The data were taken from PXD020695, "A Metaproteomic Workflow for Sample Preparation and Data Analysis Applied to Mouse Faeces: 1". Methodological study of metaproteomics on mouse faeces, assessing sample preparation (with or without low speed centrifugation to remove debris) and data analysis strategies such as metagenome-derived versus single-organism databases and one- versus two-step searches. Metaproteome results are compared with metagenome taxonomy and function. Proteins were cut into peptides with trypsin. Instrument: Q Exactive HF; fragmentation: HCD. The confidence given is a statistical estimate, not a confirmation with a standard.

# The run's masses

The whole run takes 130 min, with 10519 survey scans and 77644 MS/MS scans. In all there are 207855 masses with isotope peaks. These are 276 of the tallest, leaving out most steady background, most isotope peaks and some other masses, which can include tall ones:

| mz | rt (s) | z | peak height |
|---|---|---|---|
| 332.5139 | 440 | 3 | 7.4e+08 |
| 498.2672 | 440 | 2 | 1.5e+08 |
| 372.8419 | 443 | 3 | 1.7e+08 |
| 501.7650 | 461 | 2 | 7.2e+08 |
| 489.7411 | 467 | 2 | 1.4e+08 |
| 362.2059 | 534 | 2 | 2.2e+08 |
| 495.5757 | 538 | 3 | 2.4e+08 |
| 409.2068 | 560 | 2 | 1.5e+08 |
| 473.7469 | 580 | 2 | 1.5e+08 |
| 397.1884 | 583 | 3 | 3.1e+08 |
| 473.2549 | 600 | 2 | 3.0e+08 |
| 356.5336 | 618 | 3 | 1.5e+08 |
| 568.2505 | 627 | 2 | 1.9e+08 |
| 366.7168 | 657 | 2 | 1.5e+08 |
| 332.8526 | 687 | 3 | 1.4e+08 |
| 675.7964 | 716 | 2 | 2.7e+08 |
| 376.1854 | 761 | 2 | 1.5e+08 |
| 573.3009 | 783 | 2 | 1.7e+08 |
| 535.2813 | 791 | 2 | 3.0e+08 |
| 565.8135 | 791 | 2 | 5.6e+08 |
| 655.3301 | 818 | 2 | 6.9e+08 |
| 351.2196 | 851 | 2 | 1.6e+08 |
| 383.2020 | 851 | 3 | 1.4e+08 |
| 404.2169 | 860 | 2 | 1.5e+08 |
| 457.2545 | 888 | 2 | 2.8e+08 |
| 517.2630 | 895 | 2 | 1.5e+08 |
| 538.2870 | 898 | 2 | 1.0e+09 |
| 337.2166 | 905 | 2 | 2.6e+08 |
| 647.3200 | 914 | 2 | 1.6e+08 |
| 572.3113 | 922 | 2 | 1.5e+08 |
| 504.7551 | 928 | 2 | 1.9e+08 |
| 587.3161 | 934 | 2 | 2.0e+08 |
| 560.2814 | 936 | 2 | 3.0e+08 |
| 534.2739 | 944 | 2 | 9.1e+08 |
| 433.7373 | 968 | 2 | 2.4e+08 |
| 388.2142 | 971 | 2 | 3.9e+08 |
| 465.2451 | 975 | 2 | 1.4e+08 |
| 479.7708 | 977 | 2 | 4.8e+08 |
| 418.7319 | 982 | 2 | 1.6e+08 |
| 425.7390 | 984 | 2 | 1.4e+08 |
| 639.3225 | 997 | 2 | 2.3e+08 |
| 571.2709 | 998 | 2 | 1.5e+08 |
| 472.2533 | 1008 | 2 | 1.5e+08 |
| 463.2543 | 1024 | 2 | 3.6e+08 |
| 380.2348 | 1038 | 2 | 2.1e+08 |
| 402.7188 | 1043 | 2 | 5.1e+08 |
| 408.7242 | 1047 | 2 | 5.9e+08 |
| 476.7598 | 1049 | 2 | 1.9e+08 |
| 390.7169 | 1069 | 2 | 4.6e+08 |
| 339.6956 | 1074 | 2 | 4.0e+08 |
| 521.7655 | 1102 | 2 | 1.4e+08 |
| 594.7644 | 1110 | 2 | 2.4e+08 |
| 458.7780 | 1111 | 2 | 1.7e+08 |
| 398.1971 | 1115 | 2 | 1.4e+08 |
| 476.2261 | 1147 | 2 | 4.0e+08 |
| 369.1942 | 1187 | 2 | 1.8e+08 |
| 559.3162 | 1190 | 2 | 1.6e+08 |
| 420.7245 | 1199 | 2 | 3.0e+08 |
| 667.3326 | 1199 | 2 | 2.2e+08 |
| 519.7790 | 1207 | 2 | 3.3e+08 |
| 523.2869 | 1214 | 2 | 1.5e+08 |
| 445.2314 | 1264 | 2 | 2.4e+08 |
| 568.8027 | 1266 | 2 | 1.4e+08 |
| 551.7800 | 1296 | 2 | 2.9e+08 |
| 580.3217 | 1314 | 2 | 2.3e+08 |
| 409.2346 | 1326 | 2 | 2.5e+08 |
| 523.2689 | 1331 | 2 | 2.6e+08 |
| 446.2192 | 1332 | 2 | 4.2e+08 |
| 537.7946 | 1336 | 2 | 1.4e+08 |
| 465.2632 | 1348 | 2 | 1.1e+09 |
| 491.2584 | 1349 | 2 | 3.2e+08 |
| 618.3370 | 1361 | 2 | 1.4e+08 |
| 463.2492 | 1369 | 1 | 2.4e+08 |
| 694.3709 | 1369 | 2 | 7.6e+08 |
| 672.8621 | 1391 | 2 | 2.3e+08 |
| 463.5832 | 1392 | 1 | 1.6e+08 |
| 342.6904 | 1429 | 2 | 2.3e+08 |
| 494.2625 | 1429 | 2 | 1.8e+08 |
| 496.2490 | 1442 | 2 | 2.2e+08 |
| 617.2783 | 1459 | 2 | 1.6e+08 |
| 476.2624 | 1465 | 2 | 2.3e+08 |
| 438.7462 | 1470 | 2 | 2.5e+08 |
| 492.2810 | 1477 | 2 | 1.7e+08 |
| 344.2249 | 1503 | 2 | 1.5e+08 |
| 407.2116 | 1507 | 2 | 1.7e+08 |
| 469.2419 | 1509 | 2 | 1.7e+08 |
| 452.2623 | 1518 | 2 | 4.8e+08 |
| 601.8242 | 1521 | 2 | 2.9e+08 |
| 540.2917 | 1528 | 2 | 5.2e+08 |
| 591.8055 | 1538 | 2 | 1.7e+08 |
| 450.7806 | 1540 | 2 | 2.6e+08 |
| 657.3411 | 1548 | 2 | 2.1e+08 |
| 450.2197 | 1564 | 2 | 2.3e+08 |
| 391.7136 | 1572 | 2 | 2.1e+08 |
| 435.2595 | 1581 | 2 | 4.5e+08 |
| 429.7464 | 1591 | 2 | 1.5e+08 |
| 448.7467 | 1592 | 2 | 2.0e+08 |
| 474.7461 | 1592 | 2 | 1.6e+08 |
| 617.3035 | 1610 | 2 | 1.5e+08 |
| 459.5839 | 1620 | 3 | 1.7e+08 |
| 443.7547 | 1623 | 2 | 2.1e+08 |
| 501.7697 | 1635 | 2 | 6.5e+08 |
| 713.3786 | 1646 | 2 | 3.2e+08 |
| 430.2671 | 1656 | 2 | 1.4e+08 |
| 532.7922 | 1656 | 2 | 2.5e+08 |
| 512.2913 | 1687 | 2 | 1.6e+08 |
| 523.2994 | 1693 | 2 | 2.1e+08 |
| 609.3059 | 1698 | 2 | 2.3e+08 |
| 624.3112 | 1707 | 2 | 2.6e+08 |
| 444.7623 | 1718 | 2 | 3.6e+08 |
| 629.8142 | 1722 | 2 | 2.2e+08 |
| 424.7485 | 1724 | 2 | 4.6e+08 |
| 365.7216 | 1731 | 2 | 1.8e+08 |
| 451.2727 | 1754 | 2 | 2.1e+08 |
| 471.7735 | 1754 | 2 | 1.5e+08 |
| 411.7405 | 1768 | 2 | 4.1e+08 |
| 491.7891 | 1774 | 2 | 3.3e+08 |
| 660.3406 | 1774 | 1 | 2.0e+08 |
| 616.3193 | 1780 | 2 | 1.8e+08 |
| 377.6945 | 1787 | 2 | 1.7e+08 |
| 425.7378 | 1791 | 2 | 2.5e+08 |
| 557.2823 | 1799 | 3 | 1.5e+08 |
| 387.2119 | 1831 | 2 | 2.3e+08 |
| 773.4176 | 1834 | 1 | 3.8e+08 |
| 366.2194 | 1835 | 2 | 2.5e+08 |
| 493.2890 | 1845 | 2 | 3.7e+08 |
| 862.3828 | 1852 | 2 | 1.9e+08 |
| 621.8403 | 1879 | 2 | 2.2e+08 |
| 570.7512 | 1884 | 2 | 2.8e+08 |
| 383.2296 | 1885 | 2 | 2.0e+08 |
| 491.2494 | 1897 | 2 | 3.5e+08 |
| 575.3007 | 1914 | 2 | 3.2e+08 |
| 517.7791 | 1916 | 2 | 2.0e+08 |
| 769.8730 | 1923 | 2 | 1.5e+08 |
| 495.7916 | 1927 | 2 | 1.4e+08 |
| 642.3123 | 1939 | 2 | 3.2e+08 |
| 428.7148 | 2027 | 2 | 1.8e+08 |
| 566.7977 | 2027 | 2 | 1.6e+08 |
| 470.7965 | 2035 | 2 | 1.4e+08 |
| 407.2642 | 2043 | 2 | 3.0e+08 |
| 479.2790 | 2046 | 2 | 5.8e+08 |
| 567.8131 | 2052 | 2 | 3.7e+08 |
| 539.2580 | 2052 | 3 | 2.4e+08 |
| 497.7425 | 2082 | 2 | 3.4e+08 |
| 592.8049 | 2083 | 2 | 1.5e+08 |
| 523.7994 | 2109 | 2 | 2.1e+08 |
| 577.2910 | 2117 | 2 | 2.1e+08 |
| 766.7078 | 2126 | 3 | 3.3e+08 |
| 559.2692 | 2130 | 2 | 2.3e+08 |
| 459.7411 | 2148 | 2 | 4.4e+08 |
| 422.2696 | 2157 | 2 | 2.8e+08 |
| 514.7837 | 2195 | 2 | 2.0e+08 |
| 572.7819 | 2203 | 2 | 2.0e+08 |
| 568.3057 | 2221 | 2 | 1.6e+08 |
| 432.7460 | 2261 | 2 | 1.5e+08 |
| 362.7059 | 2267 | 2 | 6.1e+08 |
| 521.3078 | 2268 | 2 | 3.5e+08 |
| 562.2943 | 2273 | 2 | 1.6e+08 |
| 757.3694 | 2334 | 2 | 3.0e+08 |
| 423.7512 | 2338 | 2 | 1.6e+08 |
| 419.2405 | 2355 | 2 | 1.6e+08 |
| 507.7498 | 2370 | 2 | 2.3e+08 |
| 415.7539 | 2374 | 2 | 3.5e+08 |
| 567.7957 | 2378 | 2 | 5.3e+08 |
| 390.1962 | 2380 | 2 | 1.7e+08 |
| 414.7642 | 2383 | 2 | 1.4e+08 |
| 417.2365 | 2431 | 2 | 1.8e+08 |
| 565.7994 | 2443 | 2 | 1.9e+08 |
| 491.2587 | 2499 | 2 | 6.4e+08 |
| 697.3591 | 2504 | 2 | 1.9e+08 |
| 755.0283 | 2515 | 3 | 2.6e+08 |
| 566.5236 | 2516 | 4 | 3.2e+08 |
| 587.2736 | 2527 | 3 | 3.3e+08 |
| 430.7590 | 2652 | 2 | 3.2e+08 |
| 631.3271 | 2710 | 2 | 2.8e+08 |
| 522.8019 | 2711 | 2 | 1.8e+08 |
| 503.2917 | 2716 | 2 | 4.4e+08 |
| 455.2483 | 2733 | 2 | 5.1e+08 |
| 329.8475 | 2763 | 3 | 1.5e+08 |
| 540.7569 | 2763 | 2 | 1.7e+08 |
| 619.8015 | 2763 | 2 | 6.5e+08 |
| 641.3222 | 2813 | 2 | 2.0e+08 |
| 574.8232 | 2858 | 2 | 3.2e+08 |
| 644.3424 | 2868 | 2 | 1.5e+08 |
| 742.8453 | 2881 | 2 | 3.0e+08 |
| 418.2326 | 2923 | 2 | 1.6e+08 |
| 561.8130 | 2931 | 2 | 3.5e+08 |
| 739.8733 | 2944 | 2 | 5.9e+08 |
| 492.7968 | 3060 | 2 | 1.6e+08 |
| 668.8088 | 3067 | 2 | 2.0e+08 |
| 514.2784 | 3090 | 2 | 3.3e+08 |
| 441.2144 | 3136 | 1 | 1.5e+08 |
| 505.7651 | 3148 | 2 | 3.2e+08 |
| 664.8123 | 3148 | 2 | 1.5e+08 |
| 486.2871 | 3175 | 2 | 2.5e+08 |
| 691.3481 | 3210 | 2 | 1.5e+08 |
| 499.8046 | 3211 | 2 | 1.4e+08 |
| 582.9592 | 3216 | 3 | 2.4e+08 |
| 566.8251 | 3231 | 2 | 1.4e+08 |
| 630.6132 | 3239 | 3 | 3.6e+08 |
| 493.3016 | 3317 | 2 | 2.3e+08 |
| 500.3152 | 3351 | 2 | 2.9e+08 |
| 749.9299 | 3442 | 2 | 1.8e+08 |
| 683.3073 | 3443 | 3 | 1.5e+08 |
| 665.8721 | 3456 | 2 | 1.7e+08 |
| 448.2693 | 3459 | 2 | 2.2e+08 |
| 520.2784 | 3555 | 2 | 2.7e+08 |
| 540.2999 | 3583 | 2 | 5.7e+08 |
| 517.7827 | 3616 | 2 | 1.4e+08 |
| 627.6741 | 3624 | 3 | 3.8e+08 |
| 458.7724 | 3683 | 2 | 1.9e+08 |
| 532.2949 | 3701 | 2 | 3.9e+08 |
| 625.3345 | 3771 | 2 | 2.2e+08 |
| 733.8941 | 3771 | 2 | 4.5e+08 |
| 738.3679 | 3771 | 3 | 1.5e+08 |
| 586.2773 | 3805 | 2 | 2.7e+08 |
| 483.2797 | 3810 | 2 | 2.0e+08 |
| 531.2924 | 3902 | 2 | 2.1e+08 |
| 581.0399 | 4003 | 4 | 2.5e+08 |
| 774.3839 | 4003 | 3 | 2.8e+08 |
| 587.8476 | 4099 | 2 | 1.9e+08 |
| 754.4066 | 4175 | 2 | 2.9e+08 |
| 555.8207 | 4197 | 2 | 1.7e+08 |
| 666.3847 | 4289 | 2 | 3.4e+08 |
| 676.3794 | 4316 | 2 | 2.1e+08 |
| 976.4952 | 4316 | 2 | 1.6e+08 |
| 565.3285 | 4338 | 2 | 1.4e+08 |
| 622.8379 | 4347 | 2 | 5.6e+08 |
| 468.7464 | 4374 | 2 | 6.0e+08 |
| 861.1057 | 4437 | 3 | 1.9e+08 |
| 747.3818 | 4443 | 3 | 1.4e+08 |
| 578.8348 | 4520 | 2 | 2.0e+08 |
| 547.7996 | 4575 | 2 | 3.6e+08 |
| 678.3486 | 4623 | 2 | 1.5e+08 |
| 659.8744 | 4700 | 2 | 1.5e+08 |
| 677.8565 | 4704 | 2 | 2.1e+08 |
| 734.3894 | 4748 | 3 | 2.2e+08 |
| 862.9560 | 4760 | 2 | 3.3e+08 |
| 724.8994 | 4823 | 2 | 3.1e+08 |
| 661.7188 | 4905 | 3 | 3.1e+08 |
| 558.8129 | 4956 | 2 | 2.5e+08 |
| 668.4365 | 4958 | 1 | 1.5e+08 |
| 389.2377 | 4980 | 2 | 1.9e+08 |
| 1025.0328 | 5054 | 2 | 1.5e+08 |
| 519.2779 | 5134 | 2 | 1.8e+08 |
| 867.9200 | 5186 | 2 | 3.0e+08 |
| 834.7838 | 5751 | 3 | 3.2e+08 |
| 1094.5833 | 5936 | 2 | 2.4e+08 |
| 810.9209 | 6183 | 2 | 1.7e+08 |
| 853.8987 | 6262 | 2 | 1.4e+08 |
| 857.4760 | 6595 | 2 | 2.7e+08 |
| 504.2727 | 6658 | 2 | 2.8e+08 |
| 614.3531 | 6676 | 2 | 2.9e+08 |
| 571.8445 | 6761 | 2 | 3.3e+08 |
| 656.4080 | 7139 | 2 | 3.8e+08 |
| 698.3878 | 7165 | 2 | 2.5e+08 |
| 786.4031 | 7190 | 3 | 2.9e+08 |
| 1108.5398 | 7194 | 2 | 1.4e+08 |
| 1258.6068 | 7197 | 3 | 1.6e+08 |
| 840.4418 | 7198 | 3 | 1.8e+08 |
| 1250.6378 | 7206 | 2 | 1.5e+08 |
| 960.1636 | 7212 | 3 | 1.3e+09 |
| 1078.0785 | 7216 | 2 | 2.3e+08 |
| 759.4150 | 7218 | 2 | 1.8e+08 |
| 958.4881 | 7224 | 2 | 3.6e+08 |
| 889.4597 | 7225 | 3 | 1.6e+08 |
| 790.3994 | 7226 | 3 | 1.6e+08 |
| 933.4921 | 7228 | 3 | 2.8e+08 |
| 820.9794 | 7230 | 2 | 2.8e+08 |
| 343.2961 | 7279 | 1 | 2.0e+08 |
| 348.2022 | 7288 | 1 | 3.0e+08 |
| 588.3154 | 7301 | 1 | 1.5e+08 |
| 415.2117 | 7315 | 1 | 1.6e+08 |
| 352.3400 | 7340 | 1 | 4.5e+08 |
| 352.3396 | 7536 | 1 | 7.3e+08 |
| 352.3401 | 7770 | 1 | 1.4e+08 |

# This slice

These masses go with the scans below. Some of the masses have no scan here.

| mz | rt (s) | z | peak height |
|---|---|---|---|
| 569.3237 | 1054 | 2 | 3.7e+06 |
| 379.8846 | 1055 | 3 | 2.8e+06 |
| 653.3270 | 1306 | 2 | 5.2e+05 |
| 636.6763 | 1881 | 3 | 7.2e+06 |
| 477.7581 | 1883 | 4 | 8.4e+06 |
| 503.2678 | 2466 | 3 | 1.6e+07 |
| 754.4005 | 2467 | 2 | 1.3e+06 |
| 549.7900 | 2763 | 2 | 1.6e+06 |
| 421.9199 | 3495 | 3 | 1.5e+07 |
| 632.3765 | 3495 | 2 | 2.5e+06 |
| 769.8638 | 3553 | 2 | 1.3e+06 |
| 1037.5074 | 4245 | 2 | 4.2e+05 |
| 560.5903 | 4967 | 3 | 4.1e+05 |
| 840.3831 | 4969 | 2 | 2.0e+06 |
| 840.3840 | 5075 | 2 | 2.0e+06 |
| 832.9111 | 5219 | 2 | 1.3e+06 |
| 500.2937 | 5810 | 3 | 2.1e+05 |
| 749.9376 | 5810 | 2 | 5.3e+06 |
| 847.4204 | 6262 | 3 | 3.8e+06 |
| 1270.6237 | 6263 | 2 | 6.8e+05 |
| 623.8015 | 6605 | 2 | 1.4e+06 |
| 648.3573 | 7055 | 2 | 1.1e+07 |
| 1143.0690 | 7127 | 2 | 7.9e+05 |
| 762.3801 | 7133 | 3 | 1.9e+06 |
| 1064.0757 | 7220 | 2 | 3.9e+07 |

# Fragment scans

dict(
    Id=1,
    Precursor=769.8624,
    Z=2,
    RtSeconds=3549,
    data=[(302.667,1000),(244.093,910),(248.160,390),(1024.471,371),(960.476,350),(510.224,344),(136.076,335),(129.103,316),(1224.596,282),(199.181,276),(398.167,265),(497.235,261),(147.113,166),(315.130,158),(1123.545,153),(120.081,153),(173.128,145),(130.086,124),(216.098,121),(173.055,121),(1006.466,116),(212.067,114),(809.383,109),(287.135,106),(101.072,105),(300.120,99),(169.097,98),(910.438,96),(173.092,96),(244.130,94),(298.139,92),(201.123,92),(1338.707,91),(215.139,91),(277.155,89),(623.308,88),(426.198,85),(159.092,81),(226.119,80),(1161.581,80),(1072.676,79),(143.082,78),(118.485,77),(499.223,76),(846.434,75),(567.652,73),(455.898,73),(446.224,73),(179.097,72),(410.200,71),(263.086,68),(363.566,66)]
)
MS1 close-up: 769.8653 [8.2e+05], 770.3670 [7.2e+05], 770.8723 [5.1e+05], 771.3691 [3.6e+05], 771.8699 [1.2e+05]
Leading candidate: unassigned

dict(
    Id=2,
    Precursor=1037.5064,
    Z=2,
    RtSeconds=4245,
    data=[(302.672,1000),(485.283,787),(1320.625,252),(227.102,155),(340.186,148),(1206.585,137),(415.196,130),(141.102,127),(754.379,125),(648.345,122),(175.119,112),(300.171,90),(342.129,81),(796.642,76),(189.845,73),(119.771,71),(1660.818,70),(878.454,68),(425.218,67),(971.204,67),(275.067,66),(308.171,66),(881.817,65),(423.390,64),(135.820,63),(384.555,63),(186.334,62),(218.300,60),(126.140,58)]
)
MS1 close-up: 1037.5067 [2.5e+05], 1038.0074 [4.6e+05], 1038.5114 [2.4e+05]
Leading candidate: LWDPELNTNNGTAYPNVR
How sure: highly likely
Runners-up: nothing close
Explained peaks: 175.119 = y1, 227.102 = internal PE, 300.171 = b2, 340.186 = internal PEL, 342.129 = internal DPE, 415.196 = b3, 485.283 = y4, 648.345 = y5, 754.379 = b6, 1206.585 = y11, 1320.625 = y12

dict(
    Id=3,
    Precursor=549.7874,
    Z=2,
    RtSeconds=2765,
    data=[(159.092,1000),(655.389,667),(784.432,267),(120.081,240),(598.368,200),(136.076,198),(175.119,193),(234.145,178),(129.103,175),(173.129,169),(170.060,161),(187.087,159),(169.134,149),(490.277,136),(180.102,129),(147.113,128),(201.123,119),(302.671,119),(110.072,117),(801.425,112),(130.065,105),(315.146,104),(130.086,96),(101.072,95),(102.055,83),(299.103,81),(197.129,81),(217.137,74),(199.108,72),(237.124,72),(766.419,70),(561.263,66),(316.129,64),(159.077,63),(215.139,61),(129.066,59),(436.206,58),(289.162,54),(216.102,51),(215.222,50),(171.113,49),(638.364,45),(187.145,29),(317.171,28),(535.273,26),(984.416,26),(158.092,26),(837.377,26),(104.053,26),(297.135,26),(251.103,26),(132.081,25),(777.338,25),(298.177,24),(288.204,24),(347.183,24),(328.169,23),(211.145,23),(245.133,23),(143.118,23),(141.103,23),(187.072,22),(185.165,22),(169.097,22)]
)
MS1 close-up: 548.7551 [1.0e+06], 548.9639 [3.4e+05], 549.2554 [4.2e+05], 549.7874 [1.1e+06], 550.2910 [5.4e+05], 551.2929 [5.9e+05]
Leading candidate: QWEGVPINR
How sure: almost certain
Runners-up: nothing close
Explained peaks: 101.072 = a1, 102.055 = imm. E, 158.092 = y1-NH3, 159.077 = internal EG-CO, 159.092 = imm. W, 169.134 = internal VP-CO, 175.119 = y1, 187.072 = internal EG, 197.129 = internal VP, 211.145 = internal PI, 289.162 = y2, 297.135 = b2-H2O, 315.146 = b2, 316.129 = internal WE, 598.368 = y5, 638.364 = y6-NH3, 655.389 = y6, 766.419 = y7-H2O, 784.432 = y7

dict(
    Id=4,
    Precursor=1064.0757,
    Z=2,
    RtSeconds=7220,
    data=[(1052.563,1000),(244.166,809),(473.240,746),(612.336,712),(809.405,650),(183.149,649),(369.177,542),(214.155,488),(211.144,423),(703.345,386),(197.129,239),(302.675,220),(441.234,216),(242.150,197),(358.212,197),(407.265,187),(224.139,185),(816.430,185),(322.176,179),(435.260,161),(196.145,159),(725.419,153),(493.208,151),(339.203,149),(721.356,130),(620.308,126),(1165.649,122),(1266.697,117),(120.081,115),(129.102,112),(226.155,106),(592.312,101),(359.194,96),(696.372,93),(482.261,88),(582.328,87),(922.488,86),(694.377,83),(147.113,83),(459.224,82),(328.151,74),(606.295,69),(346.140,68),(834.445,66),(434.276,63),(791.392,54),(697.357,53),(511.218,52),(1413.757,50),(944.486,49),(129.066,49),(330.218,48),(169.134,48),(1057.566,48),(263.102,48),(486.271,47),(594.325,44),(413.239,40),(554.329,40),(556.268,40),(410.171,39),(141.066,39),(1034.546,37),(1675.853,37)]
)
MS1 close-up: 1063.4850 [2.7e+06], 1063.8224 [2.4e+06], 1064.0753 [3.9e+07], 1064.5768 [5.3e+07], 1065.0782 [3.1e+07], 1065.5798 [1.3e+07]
Leading candidate: not identified

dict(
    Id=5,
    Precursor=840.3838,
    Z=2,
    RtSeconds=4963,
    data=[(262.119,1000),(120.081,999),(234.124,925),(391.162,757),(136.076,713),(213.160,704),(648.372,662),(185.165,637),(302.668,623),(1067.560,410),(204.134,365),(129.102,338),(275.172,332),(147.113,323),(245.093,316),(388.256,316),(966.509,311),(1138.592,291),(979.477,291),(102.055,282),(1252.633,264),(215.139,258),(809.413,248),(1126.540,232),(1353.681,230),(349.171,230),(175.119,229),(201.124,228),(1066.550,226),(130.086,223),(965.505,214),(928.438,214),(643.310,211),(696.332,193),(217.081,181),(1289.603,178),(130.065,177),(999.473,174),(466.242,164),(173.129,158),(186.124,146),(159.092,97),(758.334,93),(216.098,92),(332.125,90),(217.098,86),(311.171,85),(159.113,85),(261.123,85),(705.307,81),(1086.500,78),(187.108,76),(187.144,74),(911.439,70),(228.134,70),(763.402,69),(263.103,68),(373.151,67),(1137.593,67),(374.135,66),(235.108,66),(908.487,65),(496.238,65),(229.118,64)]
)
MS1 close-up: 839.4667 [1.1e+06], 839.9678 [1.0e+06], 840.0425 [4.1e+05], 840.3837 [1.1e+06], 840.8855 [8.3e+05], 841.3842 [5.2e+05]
Leading candidate: NFEYFSEDPYLAGK
How sure: almost certain
Runners-up: nothing close
Explained peaks: 102.055 = imm. E, 120.081 = imm. F, 129.102 = y1-H2O, 130.086 = y1-NH3, 136.076 = imm. Y, 147.113 = y1, 186.124 = y2-H2O, 187.108 = y2-NH3, 204.134 = y2, 217.081 = internal SE, 217.098 = internal FS-H2O, 234.124 = a2, 235.108 = internal FS, 245.093 = b2-NH3, 261.123 = internal PY, 262.119 = b2, 275.172 = y3, 373.151 = b3-H2O, 374.135 = b3-NH3, 388.256 = y4, 391.162 = b3, 648.372 = y6, 763.402 = y7, 979.477 = y9, 1126.540 = y10, 1289.603 = y11

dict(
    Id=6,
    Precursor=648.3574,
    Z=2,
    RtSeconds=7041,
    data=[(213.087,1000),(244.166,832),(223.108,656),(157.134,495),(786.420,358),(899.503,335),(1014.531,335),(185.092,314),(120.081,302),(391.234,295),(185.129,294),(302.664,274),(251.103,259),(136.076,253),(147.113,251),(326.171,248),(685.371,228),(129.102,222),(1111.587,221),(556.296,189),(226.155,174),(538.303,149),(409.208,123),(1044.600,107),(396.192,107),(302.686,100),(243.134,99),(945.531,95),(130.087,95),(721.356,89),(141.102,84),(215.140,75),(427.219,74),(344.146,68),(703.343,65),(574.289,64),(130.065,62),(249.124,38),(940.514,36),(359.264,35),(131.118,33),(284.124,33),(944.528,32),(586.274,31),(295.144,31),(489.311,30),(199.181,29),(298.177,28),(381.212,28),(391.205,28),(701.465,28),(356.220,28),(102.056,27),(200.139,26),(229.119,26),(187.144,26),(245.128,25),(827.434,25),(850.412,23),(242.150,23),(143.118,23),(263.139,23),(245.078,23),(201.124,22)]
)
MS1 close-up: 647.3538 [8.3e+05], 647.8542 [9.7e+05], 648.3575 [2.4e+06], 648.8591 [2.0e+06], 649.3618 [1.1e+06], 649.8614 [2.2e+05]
Leading candidate: IAPDLTFFFPK
How sure: almost certain
Runners-up: nothing close
Explained peaks: 120.081 = imm. F, 129.102 = y1-H2O, 130.087 = y1-NH3, 147.113 = y1, 157.134 = a2, 185.092 = internal PD-CO, 185.129 = b2, 187.144 = internal LT-CO, 201.124 = internal DL-CO, 213.087 = internal PD, 215.140 = internal LT, 226.155 = y2-H2O, 229.119 = internal DL, 244.166 = y2, 245.128 = internal FP, 249.124 = internal TF, 284.124 = internal APD, 295.144 = internal FF, 326.171 = internal PDL, 391.234 = y3, 396.192 = internal TFF, 427.219 = internal PDLT, 538.303 = y4, 556.296 = y9++, 574.289 = internal PDLTF, 685.371 = y5, 721.356 = internal PDLTFF, 786.420 = y6, 899.503 = y7, 1014.531 = y8, 1111.587 = y9

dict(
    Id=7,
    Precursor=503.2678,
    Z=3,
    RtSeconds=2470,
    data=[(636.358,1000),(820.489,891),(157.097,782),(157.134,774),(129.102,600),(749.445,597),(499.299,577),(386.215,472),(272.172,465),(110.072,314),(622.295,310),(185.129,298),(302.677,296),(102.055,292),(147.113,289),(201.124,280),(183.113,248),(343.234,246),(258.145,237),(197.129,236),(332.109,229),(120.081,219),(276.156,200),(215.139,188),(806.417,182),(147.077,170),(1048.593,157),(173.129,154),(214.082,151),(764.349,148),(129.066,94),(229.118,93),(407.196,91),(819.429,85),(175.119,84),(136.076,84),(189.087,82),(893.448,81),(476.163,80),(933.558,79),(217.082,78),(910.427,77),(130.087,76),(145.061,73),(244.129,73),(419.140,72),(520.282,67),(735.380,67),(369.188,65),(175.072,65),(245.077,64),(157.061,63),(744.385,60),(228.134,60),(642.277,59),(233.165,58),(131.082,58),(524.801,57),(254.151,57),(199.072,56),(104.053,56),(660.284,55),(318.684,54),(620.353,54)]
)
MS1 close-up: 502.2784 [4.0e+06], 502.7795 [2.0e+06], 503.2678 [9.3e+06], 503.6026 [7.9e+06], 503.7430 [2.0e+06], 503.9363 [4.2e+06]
Leading candidate: VGSSEDIALHINPR
How sure: almost certain
Runners-up: nothing close
Explained peaks: 102.055 = imm. E, 110.072 = imm. H, 129.102 = a2, 145.061 = internal GS, 147.077 = internal SS-CO, 157.061 = internal SS-H2O, 157.097 = b2, 157.134 = internal IA-CO, 175.072 = internal SS, 175.119 = y1, 185.129 = internal IA, 189.087 = internal SE-CO, 199.072 = internal SE-H2O, 201.124 = internal DI-CO, 217.082 = internal SE, 228.134 = internal IN, 229.118 = internal DI, 244.129 = b3, 245.077 = internal ED, 272.172 = y2, 318.684 = y5++, 332.109 = internal SED, 369.188 = y3-NH3, 386.215 = y3, 419.140 = internal SSED, 499.299 = y4, 524.801 = y9++, 636.358 = y5, 749.445 = y6, 933.558 = y8, 1048.593 = y9

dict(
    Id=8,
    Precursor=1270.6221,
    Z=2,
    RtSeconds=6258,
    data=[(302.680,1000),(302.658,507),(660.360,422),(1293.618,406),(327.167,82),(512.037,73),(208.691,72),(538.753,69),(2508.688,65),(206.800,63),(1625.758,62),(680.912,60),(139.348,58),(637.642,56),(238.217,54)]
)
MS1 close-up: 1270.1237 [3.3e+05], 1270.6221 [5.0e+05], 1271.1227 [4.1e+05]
Leading candidate: INPTQNFVNAFPMANGYPISESK picked at isotope +1
How sure: about even
Runners-up: nothing close
Explained peaks: 327.167 = internal PTQ, 660.360 = y6, 1293.618 = y12, 1625.758 = y15

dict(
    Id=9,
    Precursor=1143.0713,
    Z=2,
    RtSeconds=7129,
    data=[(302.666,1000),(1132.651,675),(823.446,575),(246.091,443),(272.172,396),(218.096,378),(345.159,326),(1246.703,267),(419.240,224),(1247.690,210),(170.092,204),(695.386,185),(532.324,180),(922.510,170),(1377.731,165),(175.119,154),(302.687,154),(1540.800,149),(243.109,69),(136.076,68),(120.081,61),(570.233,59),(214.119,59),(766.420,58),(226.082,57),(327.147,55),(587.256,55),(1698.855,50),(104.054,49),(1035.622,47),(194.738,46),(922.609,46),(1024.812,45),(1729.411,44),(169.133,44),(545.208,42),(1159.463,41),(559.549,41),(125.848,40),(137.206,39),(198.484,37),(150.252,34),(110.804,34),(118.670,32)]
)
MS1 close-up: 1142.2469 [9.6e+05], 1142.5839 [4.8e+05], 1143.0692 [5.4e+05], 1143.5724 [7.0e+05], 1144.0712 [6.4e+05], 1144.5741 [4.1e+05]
Leading candidate: NMVNQGTYNNP(+15.99)LVGAYLFPR picked at isotope +1
How sure: almost certain
Runners-up: nothing close
Explained peaks: 104.054 = imm. M, 120.081 = imm. F, 136.076 = imm. Y, 175.119 = y1, 214.119 = internal VN, 218.096 = a2, 243.109 = internal NQ, 246.091 = b2, 272.172 = y2, 327.147 = b3-H2O, 345.159 = b3, 419.240 = y3, 532.324 = y4, 570.233 = b5-NH3, 587.256 = b5, 695.386 = y5, 766.420 = y6, 823.446 = y7, 922.510 = y8

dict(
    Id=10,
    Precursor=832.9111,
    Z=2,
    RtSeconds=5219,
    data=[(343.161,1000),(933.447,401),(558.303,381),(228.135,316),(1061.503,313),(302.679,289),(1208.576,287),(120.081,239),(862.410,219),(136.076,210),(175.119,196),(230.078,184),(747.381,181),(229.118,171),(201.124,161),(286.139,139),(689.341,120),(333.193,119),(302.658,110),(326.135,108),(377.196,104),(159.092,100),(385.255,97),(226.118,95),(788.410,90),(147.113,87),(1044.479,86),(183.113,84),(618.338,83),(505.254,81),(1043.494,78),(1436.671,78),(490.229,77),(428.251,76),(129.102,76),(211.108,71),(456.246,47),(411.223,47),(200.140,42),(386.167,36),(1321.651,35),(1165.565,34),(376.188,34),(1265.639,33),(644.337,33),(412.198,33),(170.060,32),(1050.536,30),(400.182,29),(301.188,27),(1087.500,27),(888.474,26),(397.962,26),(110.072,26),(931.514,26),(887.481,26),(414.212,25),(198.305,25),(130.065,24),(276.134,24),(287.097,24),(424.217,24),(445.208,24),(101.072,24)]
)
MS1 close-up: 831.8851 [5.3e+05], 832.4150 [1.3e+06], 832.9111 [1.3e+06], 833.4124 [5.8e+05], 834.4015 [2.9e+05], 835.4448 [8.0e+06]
Leading candidate: LNDLFQADELQAMR picked at isotope +1
How sure: almost certain
Runners-up: nothing close
Explained peaks: 101.072 = imm. Q, 120.081 = imm. F, 175.119 = y1, 200.140 = a2, 201.124 = internal DL-CO, 211.108 = b2-NH3, 228.135 = b2, 229.118 = internal DL, 230.078 = internal ND, 276.134 = internal FQ, 326.135 = b3-NH3, 343.161 = b3, 376.188 = internal DLF, 377.196 = y3, 428.251 = a4, 456.246 = b4, 490.229 = internal NDLF, 505.254 = y4, 618.338 = y5, 747.381 = y6, 862.410 = y7, 933.447 = y8, 1043.494 = y9-H2O, 1044.479 = y9-NH3, 1061.503 = y9, 1208.576 = y10, 1321.651 = y11, 1436.671 = y12

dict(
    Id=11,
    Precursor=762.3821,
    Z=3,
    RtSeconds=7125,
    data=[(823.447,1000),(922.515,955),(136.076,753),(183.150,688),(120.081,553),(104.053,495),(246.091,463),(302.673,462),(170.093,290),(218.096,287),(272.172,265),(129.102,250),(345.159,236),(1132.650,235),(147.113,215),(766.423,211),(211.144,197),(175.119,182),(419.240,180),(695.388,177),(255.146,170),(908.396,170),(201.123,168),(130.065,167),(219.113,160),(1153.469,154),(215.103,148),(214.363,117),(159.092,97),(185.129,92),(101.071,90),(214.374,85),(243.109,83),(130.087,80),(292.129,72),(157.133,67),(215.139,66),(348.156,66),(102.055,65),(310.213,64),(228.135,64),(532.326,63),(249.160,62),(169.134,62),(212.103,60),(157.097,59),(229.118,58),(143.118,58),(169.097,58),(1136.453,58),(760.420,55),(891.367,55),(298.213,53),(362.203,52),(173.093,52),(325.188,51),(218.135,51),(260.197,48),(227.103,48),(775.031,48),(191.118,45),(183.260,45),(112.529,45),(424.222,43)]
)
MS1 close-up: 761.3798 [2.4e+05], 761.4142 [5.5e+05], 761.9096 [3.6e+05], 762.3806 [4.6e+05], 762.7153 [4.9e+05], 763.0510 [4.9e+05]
Leading candidate: NMVNQGTYNNP(+15.99)LVGAYLFPR picked at isotope +1
How sure: almost certain
Runners-up: nothing close
Explained peaks: 101.071 = imm. Q, 104.053 = imm. M, 120.081 = imm. F, 129.102 = internal VG-CO, 136.076 = imm. Y, 157.097 = internal VG, 175.119 = y1, 218.096 = a2, 228.135 = internal VGA, 243.109 = internal NQ, 246.091 = b2, 255.146 = y2-NH3, 272.172 = y2, 292.129 = internal GAY, 345.159 = b3, 419.240 = y3, 424.222 = internal YLF, 532.326 = y4, 695.388 = y5, 766.423 = y6, 823.447 = y7, 891.367 = b8-NH3, 908.396 = b8, 922.515 = y8

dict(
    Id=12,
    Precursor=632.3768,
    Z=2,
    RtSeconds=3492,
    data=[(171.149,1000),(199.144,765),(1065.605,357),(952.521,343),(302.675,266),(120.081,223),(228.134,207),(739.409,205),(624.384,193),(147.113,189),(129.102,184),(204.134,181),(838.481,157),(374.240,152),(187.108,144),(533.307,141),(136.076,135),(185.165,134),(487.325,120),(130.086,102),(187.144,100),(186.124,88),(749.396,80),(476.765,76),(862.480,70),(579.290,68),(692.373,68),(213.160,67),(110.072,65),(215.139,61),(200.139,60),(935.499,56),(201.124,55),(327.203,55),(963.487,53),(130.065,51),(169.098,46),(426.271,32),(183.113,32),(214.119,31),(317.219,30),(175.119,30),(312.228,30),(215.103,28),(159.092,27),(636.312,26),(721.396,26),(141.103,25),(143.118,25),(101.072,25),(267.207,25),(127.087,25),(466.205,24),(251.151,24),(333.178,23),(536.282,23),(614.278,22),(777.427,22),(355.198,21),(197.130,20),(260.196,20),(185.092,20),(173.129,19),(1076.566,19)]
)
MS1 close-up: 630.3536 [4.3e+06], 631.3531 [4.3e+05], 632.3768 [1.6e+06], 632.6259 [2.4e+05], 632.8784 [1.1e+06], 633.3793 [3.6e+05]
Leading candidate: VVINVDHLGLGK
How sure: almost certain
Runners-up: nothing close
Explained peaks: 110.072 = imm. H, 129.102 = y1-H2O, 130.086 = y1-NH3, 147.113 = y1, 171.149 = a2, 185.165 = internal VI-CO, 186.124 = y2-H2O, 187.108 = y2-NH3, 199.144 = b2, 200.139 = internal IN-CO, 204.134 = y2, 213.160 = internal VI, 214.119 = internal NV, 215.103 = internal VD, 228.134 = internal IN, 251.151 = internal HL, 312.228 = b3, 317.219 = y3, 327.203 = internal VIN, 374.240 = y4, 426.271 = b4, 466.205 = internal NVDH, 476.765 = y9++, 487.325 = y5, 533.307 = y10++, 624.384 = y6, 721.396 = y7-H2O, 739.409 = y7, 777.427 = b7, 838.481 = y8, 935.499 = y9-NH3, 952.521 = y9, 1065.605 = y10

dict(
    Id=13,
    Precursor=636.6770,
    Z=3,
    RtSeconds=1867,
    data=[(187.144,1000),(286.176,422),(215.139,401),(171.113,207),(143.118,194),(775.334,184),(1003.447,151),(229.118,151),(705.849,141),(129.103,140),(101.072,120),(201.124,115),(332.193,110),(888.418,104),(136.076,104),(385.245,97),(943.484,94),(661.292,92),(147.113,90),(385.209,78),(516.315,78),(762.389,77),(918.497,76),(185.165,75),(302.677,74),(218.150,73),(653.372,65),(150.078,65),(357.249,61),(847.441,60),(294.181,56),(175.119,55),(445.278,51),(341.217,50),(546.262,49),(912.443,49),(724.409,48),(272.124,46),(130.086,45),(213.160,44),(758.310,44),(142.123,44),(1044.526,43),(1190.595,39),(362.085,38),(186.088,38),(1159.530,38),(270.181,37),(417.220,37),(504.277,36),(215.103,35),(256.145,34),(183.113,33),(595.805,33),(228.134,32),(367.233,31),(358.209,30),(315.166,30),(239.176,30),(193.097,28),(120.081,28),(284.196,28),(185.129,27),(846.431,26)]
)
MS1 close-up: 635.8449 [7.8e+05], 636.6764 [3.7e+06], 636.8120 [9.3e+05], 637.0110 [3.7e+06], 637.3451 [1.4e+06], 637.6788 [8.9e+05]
Leading candidate: TIAVIGYGSQGHAHALNAK
How sure: almost certain
Runners-up: nothing close
Explained peaks: 101.072 = imm. Q, 129.103 = y1-H2O, 130.086 = y1-NH3, 136.076 = imm. Y, 143.118 = internal AV-CO, 147.113 = y1, 171.113 = internal AV, 185.129 = internal IA, 185.165 = internal VI-CO, 186.088 = internal QG, 187.144 = a2, 201.124 = y2-NH3, 213.160 = internal VI, 215.139 = b2, 218.150 = y2, 228.134 = internal LN, 270.181 = internal VIG, 284.196 = internal IAV, 286.176 = b3, 315.166 = y3-NH3, 332.193 = y3, 341.217 = internal AVIG, 357.249 = a4, 367.233 = b4-H2O, 385.245 = b4, 445.278 = y4, 516.315 = y5, 595.805 = y12++, 653.372 = y6, 705.849 = y14++, 724.409 = y7, 762.389 = y15++, 847.441 = y17++, 918.497 = y9, 1190.595 = y12

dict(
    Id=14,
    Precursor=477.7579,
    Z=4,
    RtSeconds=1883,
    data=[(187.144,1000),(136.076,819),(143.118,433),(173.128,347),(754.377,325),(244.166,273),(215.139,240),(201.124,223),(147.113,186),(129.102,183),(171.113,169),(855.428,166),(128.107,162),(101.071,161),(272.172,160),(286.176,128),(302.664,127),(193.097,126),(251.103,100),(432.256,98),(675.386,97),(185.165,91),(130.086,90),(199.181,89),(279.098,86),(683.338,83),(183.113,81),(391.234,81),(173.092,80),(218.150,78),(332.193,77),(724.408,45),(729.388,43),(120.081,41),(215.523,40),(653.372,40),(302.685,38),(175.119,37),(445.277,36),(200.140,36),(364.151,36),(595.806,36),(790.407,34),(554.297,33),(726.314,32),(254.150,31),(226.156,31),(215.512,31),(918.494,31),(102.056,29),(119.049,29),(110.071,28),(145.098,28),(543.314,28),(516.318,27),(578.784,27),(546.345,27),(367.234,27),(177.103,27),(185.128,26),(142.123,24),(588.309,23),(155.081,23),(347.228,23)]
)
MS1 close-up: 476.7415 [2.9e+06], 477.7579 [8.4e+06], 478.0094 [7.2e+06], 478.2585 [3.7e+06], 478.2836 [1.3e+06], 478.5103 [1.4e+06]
The same neutral mass as scan 13, in a different charge state and at about the same time. Recurring here: that scan's y2, y3, y4, y5, y6, y7, y9 and y12++.
Leading candidate: TIAVIGYGSQGHAHALNAK
How sure: almost certain
Runners-up: nothing close
Explained peaks: 101.071 = imm. Q, 110.071 = imm. H, 129.102 = y1-H2O, 130.086 = y1-NH3, 136.076 = imm. Y, 143.118 = internal AV-CO, 147.113 = y1, 171.113 = internal AV, 185.128 = internal IA, 187.144 = a2, 200.140 = y2-H2O, 201.124 = y2-NH3, 215.139 = b2, 218.150 = y2, 286.176 = b3, 332.193 = y3, 367.234 = b4-H2O, 445.277 = y4, 516.318 = y5, 595.806 = y12++, 653.372 = y6, 724.408 = y7, 918.494 = y9

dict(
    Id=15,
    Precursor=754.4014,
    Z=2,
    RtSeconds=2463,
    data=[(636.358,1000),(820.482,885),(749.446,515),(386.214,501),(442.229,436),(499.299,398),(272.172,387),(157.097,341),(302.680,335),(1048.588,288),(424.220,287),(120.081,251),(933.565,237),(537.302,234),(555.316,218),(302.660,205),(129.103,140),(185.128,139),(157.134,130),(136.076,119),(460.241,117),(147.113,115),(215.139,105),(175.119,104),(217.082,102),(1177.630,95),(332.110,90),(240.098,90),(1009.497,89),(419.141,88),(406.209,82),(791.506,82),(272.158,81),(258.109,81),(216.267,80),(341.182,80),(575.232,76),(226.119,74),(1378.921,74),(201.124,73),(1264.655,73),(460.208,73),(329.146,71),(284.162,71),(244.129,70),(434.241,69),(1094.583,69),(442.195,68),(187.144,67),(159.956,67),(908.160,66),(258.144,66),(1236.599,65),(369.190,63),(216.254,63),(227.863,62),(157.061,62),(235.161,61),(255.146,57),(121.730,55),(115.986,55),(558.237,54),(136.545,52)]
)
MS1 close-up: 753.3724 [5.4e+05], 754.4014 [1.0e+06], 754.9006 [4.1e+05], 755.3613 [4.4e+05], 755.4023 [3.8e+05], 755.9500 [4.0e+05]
The same neutral mass as scan 7, in a different charge state and at about the same time. Shared peaks include scan 7's y1, y2, y3, y4, y5, y6, y8 and y9.
Leading candidate: VGSSEDIALHINPR
How sure: almost certain
Runners-up: nothing close
Explained peaks: 129.103 = a2, 157.097 = b2, 157.134 = internal IA-CO, 175.119 = y1, 185.128 = internal IA, 217.082 = internal SE, 226.119 = b3-H2O, 244.129 = b3, 255.146 = y2-NH3, 272.172 = y2, 332.110 = internal SED, 369.190 = y3-NH3, 386.214 = y3, 419.141 = internal SSED, 442.195 = b5-H2O, 460.208 = b5, 499.299 = y4, 575.232 = b6, 636.358 = y5, 749.446 = y6, 820.482 = y7, 933.565 = y8, 1009.497 = b10, 1048.588 = y9, 1177.630 = y10, 1264.655 = y11

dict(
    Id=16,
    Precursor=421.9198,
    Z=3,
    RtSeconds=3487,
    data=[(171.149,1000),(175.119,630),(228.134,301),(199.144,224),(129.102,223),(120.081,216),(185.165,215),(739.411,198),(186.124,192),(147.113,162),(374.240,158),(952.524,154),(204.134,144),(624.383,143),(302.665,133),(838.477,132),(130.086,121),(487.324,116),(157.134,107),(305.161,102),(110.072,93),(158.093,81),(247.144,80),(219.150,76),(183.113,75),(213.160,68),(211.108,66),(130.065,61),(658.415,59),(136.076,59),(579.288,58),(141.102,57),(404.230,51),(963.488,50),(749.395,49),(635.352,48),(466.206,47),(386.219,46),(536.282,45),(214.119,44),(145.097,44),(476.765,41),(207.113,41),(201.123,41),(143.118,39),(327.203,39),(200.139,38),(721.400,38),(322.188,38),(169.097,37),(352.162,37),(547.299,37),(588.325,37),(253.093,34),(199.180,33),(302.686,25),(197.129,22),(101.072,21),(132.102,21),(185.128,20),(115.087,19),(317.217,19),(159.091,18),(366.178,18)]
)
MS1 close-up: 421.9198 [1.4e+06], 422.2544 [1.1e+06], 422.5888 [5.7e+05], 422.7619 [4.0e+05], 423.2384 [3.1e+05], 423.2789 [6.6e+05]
Same neutral mass as scan 12, at another charge and at about the same time. The peaks in common include that scan's y3, y4, y5, y6, y7, y8, y9 and y9++.
Leading candidate: VVINVDHLGLGK
How sure: almost certain
Runners-up: nothing close
Explained peaks: 110.072 = imm. H, 129.102 = y1-H2O, 130.086 = y1-NH3, 147.113 = y1, 171.149 = a2, 185.165 = internal VI-CO, 186.124 = y2-H2O, 199.144 = b2, 200.139 = internal IN-CO, 204.134 = y2, 213.160 = internal VI, 214.119 = internal NV, 228.134 = internal IN, 253.093 = internal DH, 317.217 = y3, 327.203 = internal VIN, 352.162 = internal VDH, 366.178 = internal DHL, 374.240 = y4, 466.206 = internal NVDH, 476.765 = y9++, 487.324 = y5, 624.383 = y6, 721.400 = y7-H2O, 739.411 = y7, 838.477 = y8, 952.524 = y9

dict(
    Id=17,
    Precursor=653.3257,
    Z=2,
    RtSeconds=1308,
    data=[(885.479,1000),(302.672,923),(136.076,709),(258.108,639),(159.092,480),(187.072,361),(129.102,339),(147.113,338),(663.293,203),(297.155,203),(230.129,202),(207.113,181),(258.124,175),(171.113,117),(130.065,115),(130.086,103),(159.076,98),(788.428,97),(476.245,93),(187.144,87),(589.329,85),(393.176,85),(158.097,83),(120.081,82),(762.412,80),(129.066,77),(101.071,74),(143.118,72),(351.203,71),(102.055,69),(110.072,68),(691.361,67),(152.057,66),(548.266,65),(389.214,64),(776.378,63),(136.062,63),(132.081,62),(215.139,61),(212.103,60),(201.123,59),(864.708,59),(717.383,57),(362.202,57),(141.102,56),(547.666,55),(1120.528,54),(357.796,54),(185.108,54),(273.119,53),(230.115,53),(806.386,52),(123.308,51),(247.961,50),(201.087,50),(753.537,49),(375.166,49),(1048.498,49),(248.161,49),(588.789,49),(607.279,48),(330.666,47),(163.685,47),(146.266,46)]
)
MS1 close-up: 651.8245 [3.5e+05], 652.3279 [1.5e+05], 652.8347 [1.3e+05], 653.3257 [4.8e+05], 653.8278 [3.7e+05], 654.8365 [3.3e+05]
Leading candidate: ADAYPAQLSGGQK
How sure: almost certain
Runners-up: nothing close
Explained peaks: 101.071 = imm. Q, 129.102 = y1-H2O, 130.086 = y1-NH3, 136.076 = imm. Y, 147.113 = y1, 159.076 = a2, 187.072 = b2, 201.123 = internal LS, 230.115 = a3, 258.108 = b3, 297.155 = internal PAQ, 389.214 = y4, 476.245 = y5, 589.329 = y6, 717.383 = y7, 788.428 = y8, 885.479 = y9

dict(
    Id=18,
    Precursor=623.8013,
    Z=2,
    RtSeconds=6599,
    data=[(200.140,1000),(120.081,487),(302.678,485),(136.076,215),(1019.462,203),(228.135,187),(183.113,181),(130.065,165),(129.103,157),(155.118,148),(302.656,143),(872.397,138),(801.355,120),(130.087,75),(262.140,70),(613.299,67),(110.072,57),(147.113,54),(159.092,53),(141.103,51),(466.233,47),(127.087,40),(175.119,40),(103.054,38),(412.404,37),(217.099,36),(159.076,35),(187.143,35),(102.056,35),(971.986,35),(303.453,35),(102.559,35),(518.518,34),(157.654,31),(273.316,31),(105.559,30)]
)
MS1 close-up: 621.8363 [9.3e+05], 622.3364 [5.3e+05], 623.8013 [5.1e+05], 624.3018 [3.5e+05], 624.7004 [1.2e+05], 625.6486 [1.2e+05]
Leading candidate: NIFAGMFGFDK
How sure: almost certain
Runners-up: nothing close
Explained peaks: 120.081 = imm. F, 129.103 = y1-H2O, 130.087 = y1-NH3, 147.113 = y1, 200.140 = a2, 228.135 = b2, 262.140 = y2, 466.233 = y4, 613.299 = y5, 801.355 = y7, 872.397 = y8, 1019.462 = y9

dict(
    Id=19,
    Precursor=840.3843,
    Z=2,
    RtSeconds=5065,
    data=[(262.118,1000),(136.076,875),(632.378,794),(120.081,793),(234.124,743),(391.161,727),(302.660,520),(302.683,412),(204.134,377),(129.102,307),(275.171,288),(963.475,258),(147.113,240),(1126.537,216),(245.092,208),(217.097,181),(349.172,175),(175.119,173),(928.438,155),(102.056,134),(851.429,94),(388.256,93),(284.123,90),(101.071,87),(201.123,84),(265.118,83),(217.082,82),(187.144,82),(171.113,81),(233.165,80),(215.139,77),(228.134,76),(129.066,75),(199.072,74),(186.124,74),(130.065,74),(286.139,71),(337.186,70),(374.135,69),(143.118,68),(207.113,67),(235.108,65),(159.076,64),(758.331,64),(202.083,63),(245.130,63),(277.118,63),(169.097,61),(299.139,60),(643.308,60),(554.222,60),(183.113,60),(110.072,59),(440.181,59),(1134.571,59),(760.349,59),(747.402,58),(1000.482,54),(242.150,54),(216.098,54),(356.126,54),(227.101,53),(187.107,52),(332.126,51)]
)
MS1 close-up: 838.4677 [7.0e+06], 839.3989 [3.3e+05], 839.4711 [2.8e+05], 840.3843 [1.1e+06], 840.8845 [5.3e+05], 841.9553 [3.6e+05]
The same precursor as scan 5, but 2 min later. Recurring here: scan 5's b2, b3, y1, y2, y3, y4 and y10.
Leading candidate: NFEYFSEDPYLAGK
How sure: almost certain
Runners-up: nothing close
Explained peaks: 101.071 = internal AG-CO, 102.056 = imm. E, 120.081 = imm. F, 129.066 = internal AG, 129.102 = y1-H2O, 136.076 = imm. Y, 147.113 = y1, 186.124 = y2-H2O, 187.107 = y2-NH3, 199.072 = internal SE-H2O, 204.134 = y2, 207.113 = internal FS-CO, 217.082 = internal SE, 217.097 = internal FS-H2O, 234.124 = a2, 235.108 = internal FS, 242.150 = internal LAG, 245.092 = b2-NH3, 262.118 = b2, 275.171 = y3, 277.118 = internal FE, 374.135 = b3-NH3, 388.256 = y4, 391.161 = b3, 440.181 = internal FEY, 554.222 = b4, 1126.537 = y10

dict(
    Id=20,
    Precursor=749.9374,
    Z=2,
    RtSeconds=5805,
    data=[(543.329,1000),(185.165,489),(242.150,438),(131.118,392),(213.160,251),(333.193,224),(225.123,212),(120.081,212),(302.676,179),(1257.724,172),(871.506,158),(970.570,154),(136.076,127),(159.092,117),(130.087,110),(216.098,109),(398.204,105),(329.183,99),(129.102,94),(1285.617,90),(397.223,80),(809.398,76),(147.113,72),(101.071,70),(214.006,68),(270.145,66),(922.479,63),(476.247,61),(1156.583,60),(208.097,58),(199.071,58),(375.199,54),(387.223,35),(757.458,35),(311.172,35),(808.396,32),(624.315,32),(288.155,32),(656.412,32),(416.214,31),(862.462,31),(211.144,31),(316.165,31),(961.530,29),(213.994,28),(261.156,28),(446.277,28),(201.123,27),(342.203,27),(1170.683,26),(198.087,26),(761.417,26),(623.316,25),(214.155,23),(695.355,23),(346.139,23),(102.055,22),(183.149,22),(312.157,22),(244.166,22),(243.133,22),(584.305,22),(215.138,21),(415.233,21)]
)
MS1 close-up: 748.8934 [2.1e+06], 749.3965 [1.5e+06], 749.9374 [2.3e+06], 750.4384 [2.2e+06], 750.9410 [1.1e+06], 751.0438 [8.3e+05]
Leading candidate: IQSSLVNTIPLWK
How sure: almost certain
Runners-up: nothing close
Explained peaks: 101.071 = imm. Q, 129.102 = y1-H2O, 130.087 = y1-NH3, 147.113 = y1, 159.092 = imm. W, 183.149 = internal IP-CO, 185.165 = internal LV-CO, 198.087 = internal QS-H2O, 201.123 = internal SL, 211.144 = internal IP, 213.160 = internal LV, 214.155 = a2, 215.138 = internal TI, 216.098 = internal QS, 225.123 = b2-NH3, 242.150 = b2, 270.145 = internal SSL-H2O, 288.155 = internal SSL, 311.172 = b3-H2O, 312.157 = b3-NH3, 316.165 = y2-NH3, 329.183 = b3, 333.193 = y2, 387.223 = internal SSLV, 397.223 = internal PLW, 398.204 = b4-H2O, 416.214 = b4, 446.277 = y3, 543.329 = y4, 656.412 = y5, 757.458 = y6, 871.506 = y7, 970.570 = y8, 1170.683 = y10, 1257.724 = y11

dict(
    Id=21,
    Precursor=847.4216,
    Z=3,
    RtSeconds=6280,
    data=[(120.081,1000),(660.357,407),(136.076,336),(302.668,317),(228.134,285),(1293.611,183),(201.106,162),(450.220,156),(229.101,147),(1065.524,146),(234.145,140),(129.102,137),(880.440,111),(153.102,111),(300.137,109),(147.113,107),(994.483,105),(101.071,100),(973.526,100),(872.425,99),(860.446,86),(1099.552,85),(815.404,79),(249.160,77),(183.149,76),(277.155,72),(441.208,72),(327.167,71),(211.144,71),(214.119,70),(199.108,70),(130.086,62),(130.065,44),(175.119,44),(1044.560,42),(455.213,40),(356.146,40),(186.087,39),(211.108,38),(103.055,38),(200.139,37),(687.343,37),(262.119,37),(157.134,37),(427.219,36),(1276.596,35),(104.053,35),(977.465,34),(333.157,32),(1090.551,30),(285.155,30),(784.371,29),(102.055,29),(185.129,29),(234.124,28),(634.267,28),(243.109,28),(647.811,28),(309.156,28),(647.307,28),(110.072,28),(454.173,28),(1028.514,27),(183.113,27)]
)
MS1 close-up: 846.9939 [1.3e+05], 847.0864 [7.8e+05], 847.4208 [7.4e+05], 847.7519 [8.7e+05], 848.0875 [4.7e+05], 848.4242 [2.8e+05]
Leading candidate: INPTQNFVNAFPMANGYPISESK picked at isotope +1
How sure: almost certain
Runners-up: nothing close
Explained peaks: 101.071 = imm. Q, 102.055 = imm. E, 104.053 = imm. M, 120.081 = imm. F, 129.102 = y1-H2O, 130.086 = y1-NH3, 136.076 = imm. Y, 147.113 = y1, 183.149 = internal PI-CO, 186.087 = internal NA, 199.108 = internal PT, 200.139 = a2, 201.106 = internal PM-CO, 211.108 = b2-NH3, 211.144 = internal PI, 214.119 = internal VN, 228.134 = b2, 229.101 = internal PM, 234.124 = internal NF-CO, 234.145 = y2, 243.109 = internal QN, 262.119 = internal NF, 285.155 = internal VNA, 300.137 = internal PMA, 309.156 = internal PTQ-H2O, 327.167 = internal PTQ, 333.157 = internal NAF, 427.219 = internal PISE, 441.208 = internal NPTQ, 450.220 = y4, 634.267 = internal PMANGY, 647.307 = y12++, 647.811 = y12++ isotope, 660.357 = y6, 687.343 = internal PTQNFV, 815.404 = b7, 880.440 = y8, 977.465 = y9-NH3, 994.483 = y9, 1028.514 = b9, 1065.524 = y10, 1099.552 = b10, 1276.596 = y12-NH3, 1293.611 = y12

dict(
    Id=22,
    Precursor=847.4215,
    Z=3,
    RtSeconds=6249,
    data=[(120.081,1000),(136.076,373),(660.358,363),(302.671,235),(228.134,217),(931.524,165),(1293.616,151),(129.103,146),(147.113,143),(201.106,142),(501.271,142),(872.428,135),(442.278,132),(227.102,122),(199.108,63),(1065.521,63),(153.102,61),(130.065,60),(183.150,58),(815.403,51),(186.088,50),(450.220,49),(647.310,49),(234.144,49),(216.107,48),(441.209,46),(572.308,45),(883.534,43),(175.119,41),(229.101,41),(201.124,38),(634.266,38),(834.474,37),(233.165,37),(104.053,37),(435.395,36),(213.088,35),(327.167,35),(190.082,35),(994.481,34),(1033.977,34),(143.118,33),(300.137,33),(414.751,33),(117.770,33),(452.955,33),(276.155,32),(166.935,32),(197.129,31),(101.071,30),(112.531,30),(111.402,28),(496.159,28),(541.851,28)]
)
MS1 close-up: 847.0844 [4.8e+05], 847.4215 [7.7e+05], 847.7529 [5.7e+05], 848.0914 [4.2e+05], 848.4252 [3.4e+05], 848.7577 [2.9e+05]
Leading candidate: INPTQNFVNAFPMANGYPISESK picked at isotope +1
How sure: highly likely
Runners-up: nothing close
Explained peaks: 101.071 = imm. Q, 104.053 = imm. M, 120.081 = imm. F, 129.103 = y1-H2O, 136.076 = imm. Y, 147.113 = y1, 186.088 = internal NA, 199.108 = internal PT, 201.106 = internal PM-CO, 201.124 = internal IS, 228.134 = b2, 229.101 = internal PM, 234.144 = y2, 300.137 = internal PMA, 327.167 = internal PTQ, 441.209 = internal NPTQ, 450.220 = y4, 634.266 = internal PMANGY, 647.310 = y12++, 660.358 = y6, 815.403 = b7, 994.481 = y9, 1065.521 = y10, 1293.616 = y12

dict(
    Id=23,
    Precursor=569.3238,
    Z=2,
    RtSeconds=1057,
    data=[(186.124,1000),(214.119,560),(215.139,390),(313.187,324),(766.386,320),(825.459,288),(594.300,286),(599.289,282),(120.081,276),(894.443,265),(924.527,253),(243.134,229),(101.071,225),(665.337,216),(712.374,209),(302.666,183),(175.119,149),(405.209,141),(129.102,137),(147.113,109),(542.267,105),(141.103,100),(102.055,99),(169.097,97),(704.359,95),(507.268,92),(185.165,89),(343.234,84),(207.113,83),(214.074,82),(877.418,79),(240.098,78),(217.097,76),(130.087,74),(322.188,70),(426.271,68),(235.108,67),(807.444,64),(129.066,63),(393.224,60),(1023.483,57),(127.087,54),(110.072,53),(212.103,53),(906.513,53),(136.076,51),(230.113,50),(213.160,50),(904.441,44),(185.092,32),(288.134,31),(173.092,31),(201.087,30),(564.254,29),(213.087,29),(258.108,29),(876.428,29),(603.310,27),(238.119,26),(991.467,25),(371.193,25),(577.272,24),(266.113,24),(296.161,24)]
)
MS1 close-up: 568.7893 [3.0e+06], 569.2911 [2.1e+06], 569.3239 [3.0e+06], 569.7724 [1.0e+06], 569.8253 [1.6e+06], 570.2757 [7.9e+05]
Leading candidate: NVVLLGHGGSGK
How sure: almost certain
Runners-up: nothing close
Explained peaks: 110.072 = imm. H, 129.102 = y1-H2O, 130.087 = y1-NH3, 147.113 = y1, 185.165 = internal VL-CO, 186.124 = a2, 213.160 = internal VL, 214.119 = b2, 296.161 = b3-NH3, 313.187 = b3, 405.209 = y5, 426.271 = b4, 542.267 = y6, 599.289 = y7, 712.374 = y8, 807.444 = y9-H2O, 825.459 = y9, 906.513 = y10-H2O, 924.527 = y10

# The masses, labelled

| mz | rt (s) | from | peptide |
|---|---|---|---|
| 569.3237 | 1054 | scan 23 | NVVLLGHGGSGK |
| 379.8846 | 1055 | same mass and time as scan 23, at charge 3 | NVVLLGHGGSGK |
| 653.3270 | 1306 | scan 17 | ADAYPAQLSGGQK |
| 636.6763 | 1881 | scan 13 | TIAVIGYGSQGHAHALNAK |
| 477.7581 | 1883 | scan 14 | TIAVIGYGSQGHAHALNAK |
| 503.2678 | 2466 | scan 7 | VGSSEDIALHINPR |
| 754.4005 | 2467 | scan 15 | VGSSEDIALHINPR |
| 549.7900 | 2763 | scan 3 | QWEGVPINR |
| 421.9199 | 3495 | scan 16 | VVINVDHLGLGK |
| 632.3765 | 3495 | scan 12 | VVINVDHLGLGK |
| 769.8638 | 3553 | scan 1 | not assigned |
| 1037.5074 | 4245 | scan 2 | LWDPELNTNNGTAYPNVR |
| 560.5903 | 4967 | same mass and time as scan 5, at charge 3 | NFEYFSEDPYLAGK |
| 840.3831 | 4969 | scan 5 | NFEYFSEDPYLAGK |
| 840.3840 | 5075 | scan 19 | NFEYFSEDPYLAGK |
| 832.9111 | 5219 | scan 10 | LNDLFQADELQAMR picked at isotope +1 |
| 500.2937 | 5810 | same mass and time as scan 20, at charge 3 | IQSSLVNTIPLWK |
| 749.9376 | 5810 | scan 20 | IQSSLVNTIPLWK |
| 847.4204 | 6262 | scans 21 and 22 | INPTQNFVNAFPMANGYPISESK picked at isotope +1 |
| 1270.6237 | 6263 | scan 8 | INPTQNFVNAFPMANGYPISESK picked at isotope +1 (uncertain) |
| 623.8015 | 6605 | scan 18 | NIFAGMFGFDK |
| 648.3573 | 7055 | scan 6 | IAPDLTFFFPK |
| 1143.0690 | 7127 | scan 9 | NMVNQGTYNNP(+15.99)LVGAYLFPR picked at isotope +1 |
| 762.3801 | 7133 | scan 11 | NMVNQGTYNNP(+15.99)LVGAYLFPR picked at isotope +1 |
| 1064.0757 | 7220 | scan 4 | not assigned |